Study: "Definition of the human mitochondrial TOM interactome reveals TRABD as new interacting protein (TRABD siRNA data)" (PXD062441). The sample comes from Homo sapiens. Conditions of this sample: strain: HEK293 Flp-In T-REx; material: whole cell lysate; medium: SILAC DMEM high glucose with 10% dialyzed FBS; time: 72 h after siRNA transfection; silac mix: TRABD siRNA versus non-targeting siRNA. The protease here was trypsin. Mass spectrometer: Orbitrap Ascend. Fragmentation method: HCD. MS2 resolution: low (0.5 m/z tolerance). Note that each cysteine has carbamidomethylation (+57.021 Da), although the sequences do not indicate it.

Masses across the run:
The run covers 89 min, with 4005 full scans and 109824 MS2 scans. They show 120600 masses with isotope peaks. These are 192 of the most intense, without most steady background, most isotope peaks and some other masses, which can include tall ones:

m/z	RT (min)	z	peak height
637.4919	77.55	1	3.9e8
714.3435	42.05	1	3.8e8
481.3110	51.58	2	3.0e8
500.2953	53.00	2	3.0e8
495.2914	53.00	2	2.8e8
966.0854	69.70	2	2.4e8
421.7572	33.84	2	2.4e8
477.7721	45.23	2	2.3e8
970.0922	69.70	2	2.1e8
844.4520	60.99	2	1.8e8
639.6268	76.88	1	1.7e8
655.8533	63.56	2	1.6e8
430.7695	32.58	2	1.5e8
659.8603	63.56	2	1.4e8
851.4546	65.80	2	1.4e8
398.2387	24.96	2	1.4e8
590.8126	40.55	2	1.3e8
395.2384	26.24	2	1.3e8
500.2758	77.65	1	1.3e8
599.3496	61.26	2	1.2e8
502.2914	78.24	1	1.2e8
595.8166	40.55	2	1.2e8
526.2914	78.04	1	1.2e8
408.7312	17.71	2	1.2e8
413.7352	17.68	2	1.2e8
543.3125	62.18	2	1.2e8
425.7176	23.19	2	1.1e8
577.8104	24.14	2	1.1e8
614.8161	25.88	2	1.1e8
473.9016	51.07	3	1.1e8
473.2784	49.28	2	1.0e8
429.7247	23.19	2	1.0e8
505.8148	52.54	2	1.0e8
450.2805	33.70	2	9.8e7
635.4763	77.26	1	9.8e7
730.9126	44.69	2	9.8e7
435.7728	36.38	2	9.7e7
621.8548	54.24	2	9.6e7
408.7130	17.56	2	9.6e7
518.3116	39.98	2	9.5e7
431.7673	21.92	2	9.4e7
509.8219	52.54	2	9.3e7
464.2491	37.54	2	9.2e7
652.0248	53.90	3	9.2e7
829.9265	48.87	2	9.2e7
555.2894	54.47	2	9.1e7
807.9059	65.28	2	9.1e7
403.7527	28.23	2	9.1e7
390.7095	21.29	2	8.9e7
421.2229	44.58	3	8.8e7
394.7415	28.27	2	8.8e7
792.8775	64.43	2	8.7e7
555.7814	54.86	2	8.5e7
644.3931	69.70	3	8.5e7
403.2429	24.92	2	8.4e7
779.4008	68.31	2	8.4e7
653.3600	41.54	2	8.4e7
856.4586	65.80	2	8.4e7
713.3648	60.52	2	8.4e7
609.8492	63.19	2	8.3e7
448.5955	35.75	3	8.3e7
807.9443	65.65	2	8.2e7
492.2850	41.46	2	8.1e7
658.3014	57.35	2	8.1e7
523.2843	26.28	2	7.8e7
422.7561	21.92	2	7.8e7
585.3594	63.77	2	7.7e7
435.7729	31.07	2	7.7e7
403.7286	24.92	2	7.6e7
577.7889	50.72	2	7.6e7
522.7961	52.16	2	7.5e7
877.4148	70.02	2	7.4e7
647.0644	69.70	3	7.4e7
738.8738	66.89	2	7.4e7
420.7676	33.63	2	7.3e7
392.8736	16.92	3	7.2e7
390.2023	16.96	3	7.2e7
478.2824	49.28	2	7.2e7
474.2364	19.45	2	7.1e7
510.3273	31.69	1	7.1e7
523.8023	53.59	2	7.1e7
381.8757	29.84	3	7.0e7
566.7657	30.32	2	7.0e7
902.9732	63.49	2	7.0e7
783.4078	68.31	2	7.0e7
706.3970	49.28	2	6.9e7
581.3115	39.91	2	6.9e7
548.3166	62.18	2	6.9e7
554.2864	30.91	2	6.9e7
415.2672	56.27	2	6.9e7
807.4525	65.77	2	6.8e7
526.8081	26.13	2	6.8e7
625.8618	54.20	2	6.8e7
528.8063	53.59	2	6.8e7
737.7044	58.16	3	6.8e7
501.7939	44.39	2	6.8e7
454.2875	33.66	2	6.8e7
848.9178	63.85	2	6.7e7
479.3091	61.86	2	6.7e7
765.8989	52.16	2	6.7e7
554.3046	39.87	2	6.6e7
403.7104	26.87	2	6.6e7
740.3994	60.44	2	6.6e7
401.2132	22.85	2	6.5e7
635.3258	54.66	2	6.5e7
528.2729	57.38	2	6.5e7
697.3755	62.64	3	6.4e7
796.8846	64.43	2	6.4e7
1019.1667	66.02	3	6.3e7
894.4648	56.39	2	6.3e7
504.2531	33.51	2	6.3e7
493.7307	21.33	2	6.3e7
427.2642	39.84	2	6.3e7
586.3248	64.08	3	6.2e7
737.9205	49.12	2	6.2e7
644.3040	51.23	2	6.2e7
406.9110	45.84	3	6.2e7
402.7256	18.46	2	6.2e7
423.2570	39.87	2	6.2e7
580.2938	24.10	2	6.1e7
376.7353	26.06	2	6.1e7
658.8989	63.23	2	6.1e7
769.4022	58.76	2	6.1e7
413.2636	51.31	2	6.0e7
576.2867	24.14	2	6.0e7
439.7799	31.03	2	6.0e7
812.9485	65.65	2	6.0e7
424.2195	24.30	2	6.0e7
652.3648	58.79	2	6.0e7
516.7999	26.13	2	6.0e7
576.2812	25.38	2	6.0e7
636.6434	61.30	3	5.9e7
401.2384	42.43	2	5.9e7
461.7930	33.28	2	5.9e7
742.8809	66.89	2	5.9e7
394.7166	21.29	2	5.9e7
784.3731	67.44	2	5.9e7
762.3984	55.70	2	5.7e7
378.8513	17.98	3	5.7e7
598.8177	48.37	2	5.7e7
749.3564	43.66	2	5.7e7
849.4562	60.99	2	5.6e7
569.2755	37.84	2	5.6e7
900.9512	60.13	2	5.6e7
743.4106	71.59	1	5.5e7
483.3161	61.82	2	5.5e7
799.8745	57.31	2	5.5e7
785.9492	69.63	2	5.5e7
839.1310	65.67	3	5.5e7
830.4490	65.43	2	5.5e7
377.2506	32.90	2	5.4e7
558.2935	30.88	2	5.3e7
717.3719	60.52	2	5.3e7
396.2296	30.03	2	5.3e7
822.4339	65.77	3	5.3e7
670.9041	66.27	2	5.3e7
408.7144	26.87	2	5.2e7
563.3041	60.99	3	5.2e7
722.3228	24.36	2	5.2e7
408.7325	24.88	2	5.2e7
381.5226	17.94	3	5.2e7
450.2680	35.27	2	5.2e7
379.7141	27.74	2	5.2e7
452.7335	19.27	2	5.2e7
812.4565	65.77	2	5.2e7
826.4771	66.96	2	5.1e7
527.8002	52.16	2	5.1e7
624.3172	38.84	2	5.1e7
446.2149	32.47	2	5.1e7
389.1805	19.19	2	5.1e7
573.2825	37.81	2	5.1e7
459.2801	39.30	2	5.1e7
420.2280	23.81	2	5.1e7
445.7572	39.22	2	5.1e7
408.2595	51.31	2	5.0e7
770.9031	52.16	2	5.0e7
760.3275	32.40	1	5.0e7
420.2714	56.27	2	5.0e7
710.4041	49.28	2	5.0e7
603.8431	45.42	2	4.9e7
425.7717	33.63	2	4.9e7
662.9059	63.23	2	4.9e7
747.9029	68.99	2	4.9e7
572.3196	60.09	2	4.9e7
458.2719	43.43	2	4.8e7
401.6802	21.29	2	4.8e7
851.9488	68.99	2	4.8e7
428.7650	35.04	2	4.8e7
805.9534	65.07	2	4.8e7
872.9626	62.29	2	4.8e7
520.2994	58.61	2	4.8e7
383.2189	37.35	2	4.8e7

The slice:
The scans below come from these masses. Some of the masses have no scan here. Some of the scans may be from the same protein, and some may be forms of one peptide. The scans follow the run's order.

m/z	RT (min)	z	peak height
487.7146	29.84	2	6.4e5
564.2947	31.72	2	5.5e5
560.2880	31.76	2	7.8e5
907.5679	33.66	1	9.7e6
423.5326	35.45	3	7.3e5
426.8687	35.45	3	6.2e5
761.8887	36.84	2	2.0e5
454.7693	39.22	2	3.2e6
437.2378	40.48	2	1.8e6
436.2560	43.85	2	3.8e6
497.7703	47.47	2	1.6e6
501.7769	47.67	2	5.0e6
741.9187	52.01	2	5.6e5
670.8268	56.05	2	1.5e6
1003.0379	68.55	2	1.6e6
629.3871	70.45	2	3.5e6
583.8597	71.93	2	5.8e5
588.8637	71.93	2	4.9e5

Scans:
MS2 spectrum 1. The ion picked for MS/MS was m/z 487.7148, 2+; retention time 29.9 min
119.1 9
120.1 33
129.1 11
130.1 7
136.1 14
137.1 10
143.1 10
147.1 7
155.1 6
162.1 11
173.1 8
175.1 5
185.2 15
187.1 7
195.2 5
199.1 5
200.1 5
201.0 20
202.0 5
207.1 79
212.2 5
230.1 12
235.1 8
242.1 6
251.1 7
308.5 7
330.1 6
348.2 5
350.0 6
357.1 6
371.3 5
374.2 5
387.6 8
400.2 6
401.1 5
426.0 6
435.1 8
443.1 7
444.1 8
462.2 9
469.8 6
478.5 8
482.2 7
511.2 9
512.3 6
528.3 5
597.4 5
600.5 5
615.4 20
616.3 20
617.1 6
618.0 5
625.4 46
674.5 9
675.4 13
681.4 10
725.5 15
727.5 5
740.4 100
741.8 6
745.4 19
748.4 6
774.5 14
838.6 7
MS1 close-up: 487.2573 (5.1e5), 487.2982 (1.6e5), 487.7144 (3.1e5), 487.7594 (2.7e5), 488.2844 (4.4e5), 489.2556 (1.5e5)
Sequences that fit:
#1 SFDYNYR(+10.01), probability 99%
Annotated peaks: y1 (185.2), y2 (348.2), y3 (462.2), y4 (625.4), y5 (740.4), b2 (235.1), b3 (350.0), a2 (207.1), y6 2+ or y3-H2O (444.1), imm. F (120.1), imm. Y (136.1)

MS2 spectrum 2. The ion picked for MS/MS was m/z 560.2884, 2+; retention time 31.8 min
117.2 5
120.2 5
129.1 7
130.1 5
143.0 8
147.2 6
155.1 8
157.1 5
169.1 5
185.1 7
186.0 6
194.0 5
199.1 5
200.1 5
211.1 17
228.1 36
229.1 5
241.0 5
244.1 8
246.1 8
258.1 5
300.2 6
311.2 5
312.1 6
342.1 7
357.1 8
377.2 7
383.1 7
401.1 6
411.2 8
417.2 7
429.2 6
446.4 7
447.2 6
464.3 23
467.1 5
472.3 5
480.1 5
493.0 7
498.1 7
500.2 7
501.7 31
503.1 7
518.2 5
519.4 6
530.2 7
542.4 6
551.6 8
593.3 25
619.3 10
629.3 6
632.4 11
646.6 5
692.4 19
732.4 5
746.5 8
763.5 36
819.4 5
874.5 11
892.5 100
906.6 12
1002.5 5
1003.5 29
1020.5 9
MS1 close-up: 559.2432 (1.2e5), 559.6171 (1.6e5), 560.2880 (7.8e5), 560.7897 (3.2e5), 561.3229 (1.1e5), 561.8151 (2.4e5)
Sequences that fit:
#1 VQEAVESMVK, probability 99%
Annotated peaks: y1 (147.2), y2 (246.1), y3 (377.2), y4 (464.3), y5 (593.3), y6 (692.4), y7 (763.5), y8 (892.5), y9 (1020.5), b2 (228.1), b3 (357.1), b8 (874.5), y1-H2O (129.1), y7-NH3 (746.5), y9-H2O (1002.5), y9-NH3 (1003.5), y9-H2O 2+ (501.7), b2-NH3 (211.1), b4-NH3 (411.2), parent-H2O 2+ (551.6)

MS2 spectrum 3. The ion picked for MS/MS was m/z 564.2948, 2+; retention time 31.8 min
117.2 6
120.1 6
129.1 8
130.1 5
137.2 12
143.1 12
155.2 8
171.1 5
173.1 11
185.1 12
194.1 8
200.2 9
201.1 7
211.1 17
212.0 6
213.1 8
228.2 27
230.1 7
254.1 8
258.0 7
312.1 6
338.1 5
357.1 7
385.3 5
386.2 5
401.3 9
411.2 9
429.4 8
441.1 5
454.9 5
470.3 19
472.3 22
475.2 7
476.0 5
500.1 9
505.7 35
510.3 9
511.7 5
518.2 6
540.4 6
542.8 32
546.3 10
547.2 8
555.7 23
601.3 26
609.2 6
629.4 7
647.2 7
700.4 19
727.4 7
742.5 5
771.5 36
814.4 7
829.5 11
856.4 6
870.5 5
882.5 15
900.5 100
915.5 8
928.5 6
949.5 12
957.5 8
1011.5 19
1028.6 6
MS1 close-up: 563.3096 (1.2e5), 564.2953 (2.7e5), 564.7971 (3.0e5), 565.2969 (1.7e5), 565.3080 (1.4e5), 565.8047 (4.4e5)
Compared with scan 2, this peptide measures about 8.01 Da heavier. Recurring here: that scan's b2 and b3. Moved by the same mass: scan 2's y1 to 155.2, y2 to 254.1, y3 to 385.3, y4 to 472.3, y5 to 601.3.
Sequences that fit:
#1 VQEAVESMVK(+8.01), probability 99%
Annotated peaks: y1 (155.2), y2 (254.1), y3 (385.3), y4 (472.3), y5 (601.3), y6 (700.4), y7 (771.5), y8 (900.5), y9 (1028.6), b2 (228.2), b3 (357.1), y1-H2O (137.2), y8-H2O (882.5), y9-NH3 (1011.5), y9-H2O 2+ (505.7), b2-NH3 (211.1), b4-NH3 (411.2), b5-NH3 (510.3), b8-H2O (856.4), a2 (200.2)

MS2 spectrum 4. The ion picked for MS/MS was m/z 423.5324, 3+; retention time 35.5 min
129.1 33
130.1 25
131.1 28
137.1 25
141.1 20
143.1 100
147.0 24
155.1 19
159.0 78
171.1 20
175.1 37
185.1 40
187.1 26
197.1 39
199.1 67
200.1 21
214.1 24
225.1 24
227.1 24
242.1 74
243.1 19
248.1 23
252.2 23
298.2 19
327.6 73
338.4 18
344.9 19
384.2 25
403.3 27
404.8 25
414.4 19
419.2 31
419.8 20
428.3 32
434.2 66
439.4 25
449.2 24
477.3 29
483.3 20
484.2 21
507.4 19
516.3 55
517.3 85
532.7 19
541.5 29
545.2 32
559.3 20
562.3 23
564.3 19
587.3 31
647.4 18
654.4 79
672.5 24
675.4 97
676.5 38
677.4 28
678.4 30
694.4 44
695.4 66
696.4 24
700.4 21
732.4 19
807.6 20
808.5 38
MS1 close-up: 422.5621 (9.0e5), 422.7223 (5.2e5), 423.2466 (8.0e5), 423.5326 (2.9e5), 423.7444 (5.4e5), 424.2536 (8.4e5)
Sequences that fit:
#1 DAEDALHNLDR, probability 99%
Annotated peaks: y1 (175.1), y3 (403.3), y4 (517.3), y5 (654.4), y5 2+ (327.6), y6 2+ (384.2), y7 2+ (419.8), y8 2+ (477.3), b2 (187.1), b3-H2O (298.2), a2 (159.0)

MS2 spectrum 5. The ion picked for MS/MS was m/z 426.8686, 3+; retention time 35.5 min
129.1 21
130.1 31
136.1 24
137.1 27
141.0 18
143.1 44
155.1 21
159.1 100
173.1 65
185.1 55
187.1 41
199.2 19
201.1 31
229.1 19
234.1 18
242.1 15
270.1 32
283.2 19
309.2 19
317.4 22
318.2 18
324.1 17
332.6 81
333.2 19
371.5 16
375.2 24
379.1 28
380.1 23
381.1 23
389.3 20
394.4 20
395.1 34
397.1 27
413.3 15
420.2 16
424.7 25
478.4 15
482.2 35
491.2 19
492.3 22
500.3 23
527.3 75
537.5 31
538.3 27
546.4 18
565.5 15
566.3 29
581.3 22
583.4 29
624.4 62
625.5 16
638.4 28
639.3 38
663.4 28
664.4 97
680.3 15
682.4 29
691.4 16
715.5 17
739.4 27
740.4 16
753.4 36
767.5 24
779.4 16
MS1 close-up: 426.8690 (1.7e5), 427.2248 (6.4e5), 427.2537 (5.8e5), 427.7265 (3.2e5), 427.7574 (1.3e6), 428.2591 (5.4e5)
Compared with scan 4, the neutral mass is about 10.01 Da heavier. Shared peaks include scan 4's b2. Moved by the same mass, divided by the ion's charge: scan 4's y1 to 185.1, y3 to 413.3, y4 to 527.3, y5 to 664.4, y5 2+ to 332.6.
Sequences that fit:
#1 DAEDALHNLDR(+10.01), probability 99%
Annotated peaks: y1 (185.1), y3 (413.3), y4 (527.3), y5 (664.4), y5 2+ (332.6), y6 2+ (389.3), y8 2+ (482.2), b2 (187.1), a2 (159.1), y7 2+ or b8-H2O 2+ (424.7)

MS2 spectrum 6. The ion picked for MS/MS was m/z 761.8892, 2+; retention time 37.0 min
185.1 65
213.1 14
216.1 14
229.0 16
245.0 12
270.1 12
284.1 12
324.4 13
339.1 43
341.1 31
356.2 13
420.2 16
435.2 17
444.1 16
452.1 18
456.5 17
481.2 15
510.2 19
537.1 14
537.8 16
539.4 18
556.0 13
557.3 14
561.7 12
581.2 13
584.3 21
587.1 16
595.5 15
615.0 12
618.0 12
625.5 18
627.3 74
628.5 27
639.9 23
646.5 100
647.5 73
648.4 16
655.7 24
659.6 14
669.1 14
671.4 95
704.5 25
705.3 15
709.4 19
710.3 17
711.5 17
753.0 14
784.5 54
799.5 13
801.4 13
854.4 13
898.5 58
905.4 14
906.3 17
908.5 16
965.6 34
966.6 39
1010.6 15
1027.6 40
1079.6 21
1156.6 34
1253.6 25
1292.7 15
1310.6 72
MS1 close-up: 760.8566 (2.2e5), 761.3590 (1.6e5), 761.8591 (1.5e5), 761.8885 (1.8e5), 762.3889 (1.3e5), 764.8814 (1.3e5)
Sequences that fit:
#1 IVGPEENLSQAEAR(+10.01), probability 99%
Annotated peaks: y5 (584.3), y6 (671.4), y7 (784.5), y8 (898.5), y9 (1027.6), y10 (1156.6), y11 (1253.6), y11 2+ (627.3), y12 (1310.6), b2 (213.1), b3 (270.1), b6 (625.5), y9-NH3 (1010.6), y12-H2O (1292.7), y1 or a2 (185.1), parent-H2O 2+ (753.0)

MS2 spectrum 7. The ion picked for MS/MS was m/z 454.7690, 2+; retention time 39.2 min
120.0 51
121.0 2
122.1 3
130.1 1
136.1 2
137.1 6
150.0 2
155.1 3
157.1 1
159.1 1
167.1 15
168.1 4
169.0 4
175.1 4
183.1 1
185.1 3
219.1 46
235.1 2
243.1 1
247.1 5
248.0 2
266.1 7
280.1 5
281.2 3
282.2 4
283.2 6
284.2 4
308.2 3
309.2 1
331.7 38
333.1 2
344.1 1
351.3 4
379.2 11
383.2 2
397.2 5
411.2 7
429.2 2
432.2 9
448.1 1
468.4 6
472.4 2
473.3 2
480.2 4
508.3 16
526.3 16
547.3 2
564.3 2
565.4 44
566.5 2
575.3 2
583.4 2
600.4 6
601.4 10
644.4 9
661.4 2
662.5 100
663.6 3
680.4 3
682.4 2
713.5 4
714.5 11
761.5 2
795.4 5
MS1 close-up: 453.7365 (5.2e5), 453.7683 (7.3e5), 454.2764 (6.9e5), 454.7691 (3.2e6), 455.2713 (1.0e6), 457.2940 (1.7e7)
Sequences that fit:
#1 FVPPALEK(+8.01), probability 99%
Annotated peaks: y1 (155.1), y3 (397.2), y4 (468.4), y5 (565.4), y6 (662.5), y6 2+ (331.7), b2 (247.1), y1-H2O (137.1), y2-H2O (266.1), y3-H2O (379.2), y5-H2O (547.3), y6-H2O (644.4), a2 (219.1), y5 iso1 (566.5), y6 iso1 (663.6)

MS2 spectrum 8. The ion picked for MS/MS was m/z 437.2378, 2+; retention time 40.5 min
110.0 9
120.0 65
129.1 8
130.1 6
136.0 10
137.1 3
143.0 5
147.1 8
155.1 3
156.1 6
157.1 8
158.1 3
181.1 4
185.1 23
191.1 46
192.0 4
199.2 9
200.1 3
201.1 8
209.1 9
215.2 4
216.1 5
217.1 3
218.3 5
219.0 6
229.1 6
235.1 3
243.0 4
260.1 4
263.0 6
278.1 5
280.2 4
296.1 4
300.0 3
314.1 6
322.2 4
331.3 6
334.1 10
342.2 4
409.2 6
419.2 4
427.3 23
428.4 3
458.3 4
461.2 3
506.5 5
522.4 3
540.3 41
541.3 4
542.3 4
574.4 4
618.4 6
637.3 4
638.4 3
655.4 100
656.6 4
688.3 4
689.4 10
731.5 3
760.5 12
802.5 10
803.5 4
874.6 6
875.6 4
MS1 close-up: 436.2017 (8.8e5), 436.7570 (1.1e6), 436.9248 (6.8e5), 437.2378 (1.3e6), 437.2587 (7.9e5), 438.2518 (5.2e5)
Sequences that fit:
#1 AFDIIER(+10.01), probability 99%
Annotated peaks: y1 (185.1), y2 (314.1), y3 (427.3), y4 (540.3), y5 (655.4), y6 (802.5), b2 (219.0), b3 (334.1), b6 (689.4), y2-H2O (296.1), y4-H2O (522.4), b2-H2O (201.1), b5-H2O (542.3), a2 (191.1), imm. F (120.0), y4 iso1 (541.3), y5 iso1 (656.6), y6 iso1 (803.5)

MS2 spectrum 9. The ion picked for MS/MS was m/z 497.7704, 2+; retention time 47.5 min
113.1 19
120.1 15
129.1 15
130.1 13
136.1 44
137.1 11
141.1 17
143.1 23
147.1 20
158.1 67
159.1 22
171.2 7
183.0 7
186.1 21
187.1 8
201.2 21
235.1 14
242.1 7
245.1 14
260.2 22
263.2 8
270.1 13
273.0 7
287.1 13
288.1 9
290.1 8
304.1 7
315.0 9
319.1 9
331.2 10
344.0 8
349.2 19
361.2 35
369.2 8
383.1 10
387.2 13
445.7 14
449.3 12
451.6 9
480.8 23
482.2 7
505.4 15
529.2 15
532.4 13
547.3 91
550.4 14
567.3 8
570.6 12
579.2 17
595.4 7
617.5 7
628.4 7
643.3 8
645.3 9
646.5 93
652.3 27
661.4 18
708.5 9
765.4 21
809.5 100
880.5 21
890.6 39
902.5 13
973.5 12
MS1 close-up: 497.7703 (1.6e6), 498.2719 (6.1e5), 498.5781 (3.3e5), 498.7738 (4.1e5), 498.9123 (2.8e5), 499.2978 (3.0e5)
Sequences that fit:
#1 NAYVWTLK, probability 99%
Annotated peaks: y1 (147.1), y2 (260.2), y3 (361.2), y4 (547.3), y5 (646.5), y6 (809.5), y7 (880.5), b2 (186.1), b3 (349.2), y1-H2O (129.1), y5-H2O (628.4), b3-H2O (331.2), a2 (158.1), imm. Y (136.1), imm. W (159.1)

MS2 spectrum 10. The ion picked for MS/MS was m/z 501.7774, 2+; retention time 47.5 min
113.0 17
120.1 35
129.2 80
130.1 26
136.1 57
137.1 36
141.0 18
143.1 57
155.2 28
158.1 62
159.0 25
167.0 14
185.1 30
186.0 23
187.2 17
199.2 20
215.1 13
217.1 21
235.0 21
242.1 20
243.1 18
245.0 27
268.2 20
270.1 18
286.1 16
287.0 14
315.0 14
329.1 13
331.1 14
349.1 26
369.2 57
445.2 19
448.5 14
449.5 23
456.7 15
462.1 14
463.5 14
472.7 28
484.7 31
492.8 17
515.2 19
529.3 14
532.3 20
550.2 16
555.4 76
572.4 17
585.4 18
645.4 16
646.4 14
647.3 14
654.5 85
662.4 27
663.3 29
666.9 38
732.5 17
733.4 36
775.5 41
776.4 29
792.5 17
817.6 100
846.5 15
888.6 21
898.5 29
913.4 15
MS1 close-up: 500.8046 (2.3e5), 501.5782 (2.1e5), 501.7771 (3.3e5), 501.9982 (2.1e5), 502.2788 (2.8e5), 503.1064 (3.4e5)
Against scan 9, the neutral mass is about 8.01 Da heavier. The peaks in common include that scan's b3. Moved by the same mass: that scan's y1 to 155.2, y2 to 268.2, y3 to 369.2, y4 to 555.4, y5 to 654.5.
Sequences that fit:
#1 NAYVWTLK(+8.01), probability 99%
Annotated peaks: y1 (155.2), y2 (268.2), y3 (369.2), y4 (555.4), y5 (654.5), y6 (817.6), y7 (888.6), b3 (349.1), b3-H2O (331.1), a2 (158.1), parent-H2O 2+ (492.8), imm. Y (136.1)

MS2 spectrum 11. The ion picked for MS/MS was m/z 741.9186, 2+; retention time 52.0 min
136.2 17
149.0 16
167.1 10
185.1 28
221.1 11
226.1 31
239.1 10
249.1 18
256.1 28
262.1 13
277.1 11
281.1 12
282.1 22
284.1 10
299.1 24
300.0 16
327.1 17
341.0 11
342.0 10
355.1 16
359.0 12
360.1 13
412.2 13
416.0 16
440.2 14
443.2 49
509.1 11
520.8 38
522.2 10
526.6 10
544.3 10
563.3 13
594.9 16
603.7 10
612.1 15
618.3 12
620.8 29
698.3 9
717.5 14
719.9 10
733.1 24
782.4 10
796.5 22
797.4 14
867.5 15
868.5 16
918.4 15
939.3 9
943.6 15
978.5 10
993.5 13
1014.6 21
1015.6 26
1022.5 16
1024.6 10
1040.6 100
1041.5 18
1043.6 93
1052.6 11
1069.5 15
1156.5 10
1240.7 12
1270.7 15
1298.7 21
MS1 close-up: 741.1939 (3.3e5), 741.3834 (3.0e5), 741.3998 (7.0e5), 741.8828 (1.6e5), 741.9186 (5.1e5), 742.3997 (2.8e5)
Sequences that fit:
#1 YLR(+10.01)PPNTSLFVR(+10.01), probability 99%
Annotated peaks: y1 (185.1), y2 (284.1), y4 (544.3), y8 (943.6), y9 (1040.6), y9 2+ (520.8), b2 (277.1), b3 (443.2), b8 (939.3), b9 (1052.6), b11 (1298.7), y1-H2O (167.1), y9-H2O (1022.5), b4-H2O (522.2), a2 (249.1), parent-H2O 2+ (733.1), y9 iso1 (1041.5)

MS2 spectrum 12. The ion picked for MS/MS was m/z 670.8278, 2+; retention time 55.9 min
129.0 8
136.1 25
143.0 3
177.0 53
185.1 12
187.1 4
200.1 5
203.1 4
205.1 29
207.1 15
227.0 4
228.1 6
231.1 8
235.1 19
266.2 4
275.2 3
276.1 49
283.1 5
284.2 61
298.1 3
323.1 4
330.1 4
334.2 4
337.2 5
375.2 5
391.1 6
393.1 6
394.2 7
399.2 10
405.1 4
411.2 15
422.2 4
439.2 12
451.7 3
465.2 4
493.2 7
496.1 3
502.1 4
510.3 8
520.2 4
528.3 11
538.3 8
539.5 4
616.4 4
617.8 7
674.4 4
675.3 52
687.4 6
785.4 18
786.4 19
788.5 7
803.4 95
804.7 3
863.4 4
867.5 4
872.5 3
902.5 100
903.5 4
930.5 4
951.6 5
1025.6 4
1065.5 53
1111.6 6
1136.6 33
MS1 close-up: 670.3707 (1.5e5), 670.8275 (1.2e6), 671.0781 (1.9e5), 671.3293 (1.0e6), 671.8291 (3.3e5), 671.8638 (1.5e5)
Sequences that fit:
#1 GFAYVQFEDVR(+10.01), probability 99%
Annotated peaks: y1 (185.1), y2 (284.2), y3 (399.2), y4 (528.3), y5 (675.3), y6 (803.4), y7 (902.5), y8 (1065.5), y9 (1136.6), b2 (205.1), b3 (276.1), b4 (439.2), b5 (538.3), y2-H2O (266.2), y6-NH3 (786.4), b2-H2O (187.1), b5-H2O (520.2), a2 (177.0), a4 (411.2), y6-H2O or a7 (785.4), imm. Y (136.1), y7 iso1 (903.5)

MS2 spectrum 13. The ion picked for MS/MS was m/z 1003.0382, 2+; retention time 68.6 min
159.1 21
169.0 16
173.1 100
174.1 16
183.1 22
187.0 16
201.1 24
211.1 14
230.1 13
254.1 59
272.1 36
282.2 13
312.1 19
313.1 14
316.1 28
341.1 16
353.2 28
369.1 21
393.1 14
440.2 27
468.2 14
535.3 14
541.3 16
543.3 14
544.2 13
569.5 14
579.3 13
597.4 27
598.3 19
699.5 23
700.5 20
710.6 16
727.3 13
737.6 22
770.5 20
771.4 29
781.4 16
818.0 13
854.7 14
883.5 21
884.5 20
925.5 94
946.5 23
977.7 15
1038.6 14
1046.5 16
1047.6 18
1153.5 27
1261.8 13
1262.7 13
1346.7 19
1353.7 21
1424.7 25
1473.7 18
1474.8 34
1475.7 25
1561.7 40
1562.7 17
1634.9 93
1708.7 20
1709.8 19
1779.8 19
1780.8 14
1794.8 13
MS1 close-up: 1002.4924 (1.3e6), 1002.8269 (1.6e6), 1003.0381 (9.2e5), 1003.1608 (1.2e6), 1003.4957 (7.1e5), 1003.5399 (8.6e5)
Sequences that fit:
#1 GLTVPIASIDIPSGWDVEK(+8.01), probability 90%
Annotated peaks: y8 (925.5), y9 (1038.6), y10 (1153.5), y12 (1353.7), y13 (1424.7), y15 (1634.9), y15 2+ (818.0), b3 (272.1), b5 (468.2), b3-H2O (254.1), b4-H2O (353.2), a5 (440.2), imm. W (159.1)

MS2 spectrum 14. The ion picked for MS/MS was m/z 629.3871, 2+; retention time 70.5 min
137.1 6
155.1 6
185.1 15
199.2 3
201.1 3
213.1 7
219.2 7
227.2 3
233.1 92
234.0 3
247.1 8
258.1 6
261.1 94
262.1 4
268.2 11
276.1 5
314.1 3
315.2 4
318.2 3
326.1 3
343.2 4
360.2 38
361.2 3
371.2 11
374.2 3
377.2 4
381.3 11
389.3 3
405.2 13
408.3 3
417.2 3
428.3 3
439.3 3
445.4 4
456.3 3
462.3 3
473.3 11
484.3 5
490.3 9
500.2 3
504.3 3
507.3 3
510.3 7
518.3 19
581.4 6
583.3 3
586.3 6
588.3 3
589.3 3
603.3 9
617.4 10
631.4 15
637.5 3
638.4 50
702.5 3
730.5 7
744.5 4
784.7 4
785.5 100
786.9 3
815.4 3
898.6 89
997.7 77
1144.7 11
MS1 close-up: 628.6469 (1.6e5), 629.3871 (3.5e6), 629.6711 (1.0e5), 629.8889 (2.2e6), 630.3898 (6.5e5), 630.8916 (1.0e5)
Sequences that fit:
#1 LFVLFGAEILK(+8.01), probability 99%
Annotated peaks: y1 (155.1), y2 (268.2), y3 (381.3), y4 (510.3), y5 (581.4), y6 (638.4), y7 (785.5), y8 (898.6), y9 (997.7), y10 (1144.7), b2 (261.1), b3 (360.2), b4 (473.3), y1-H2O (137.1), y9-H2O 2+ (490.3), b5-NH3 (603.3), b7-H2O (730.5), a2 (233.1), a4 (445.4), b3 iso1 (361.2)

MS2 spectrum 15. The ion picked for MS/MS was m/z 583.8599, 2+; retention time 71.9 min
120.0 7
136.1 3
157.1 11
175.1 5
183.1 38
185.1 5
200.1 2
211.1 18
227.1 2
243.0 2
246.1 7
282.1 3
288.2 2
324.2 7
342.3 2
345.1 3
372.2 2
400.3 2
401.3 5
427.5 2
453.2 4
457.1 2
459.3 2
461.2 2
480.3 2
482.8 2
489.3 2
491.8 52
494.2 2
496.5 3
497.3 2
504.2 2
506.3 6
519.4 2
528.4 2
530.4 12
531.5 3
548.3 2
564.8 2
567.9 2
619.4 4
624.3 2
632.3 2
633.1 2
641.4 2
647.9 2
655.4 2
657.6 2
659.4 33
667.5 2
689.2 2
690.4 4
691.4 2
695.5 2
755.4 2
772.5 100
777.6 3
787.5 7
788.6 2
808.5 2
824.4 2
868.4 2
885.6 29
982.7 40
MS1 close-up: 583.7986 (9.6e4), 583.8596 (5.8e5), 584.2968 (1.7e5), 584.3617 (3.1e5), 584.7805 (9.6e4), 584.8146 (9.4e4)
Sequences that fit:
#1 ALPILEELLR, probability 99%
Annotated peaks: y1 (175.1), y2 (288.2), y3 (401.3), y4 (530.4), y5 (659.4), y6 (772.5), y7 (885.6), y8 (982.7), y8 2+ (491.8), b2 (185.1), b3 (282.1), y5-H2O (641.4), b6-H2O (619.4), y1-H2O or a2 (157.1), y4 iso1 (531.5)

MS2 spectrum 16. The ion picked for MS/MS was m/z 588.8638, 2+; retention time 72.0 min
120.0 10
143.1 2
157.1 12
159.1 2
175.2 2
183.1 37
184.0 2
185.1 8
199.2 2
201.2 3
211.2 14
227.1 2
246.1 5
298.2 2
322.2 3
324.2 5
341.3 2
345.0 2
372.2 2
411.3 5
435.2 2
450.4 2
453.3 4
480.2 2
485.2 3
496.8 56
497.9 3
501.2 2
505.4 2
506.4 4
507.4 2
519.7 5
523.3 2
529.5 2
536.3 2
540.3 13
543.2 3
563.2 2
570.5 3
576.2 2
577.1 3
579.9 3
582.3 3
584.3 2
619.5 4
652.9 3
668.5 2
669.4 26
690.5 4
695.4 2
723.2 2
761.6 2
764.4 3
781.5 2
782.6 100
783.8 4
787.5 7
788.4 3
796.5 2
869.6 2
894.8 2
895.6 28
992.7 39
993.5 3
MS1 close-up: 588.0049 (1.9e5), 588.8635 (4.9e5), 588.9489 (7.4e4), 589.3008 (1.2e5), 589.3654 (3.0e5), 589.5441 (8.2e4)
Against scan 15, the neutral mass is about 10.01 Da heavier. Shifted by that mass: scan 15's y3 to 411.3, y4 to 540.3, y5 to 669.4, y6 to 782.6, y7 to 895.6.
Sequences that fit:
#1 ALPILEELLR(+10.01), probability 99%
Annotated peaks: y3 (411.3), y4 (540.3), y5 (669.4), y6 (782.6), y7 (895.6), y8 (992.7), y8 2+ (496.8), y4-NH3 (523.3), y6-H2O (764.4), b6-H2O (619.5), a2 (157.1), y1 or b2 (185.1), parent-H2O 2+ (579.9), y8 iso1 (993.5)

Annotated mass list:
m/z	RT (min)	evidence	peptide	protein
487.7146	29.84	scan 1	SFDYNYR(+10.01)	SRSF10
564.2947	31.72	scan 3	VQEAVESMVK(+8.01)	FAM136A
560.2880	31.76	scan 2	VQEAVESMVK	FAM136A
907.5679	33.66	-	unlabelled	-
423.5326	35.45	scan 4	DAEDALHNLDR	SRSF10
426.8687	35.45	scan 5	DAEDALHNLDR(+10.01)	SRSF10
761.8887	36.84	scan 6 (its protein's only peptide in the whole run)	IVGPEENLSQAEAR(+10.01)	PLOD2 (rests on one peptide)
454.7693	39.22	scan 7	FVPPALEK(+8.01)	NAXE
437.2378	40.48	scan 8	AFDIIER(+10.01)	NUP93
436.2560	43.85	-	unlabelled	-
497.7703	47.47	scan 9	NAYVWTLK	ARPC1B
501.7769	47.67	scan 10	NAYVWTLK(+8.01)	ARPC1B
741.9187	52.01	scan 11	YLR(+10.01)PPNTSLFVR(+10.01)	SRSF10
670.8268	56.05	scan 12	GFAYVQFEDVR(+10.01)	SRSF10 (or a close relative)
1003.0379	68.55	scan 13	GLTVPIASIDIPSGWDVEK(+8.01)	NAXE
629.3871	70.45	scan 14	LFVLFGAEILK(+8.01)	TALDO1
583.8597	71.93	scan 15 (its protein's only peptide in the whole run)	ALPILEELLR	TMTC3 (rests on one peptide)
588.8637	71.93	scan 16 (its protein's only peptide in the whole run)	ALPILEELLR(+10.01)	TMTC3 (rests on one peptide)

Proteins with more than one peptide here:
- Scans 1, 4, 5, 11 and 12: 4 peptides of Serine/arginine-rich splicing factor 10 (SRSF10, O75494). These scans cover residues 4-15, 52-73 and 133-139 of its 262 residues. 1 of the peptides could also come from a close relative.
- Scans 7 and 13: 2 peptides of NAD(P)H-hydrate epimerase (NAXE, Q8NCW5). These scans cover residues 209-227 and 262-269 of its 288 residues.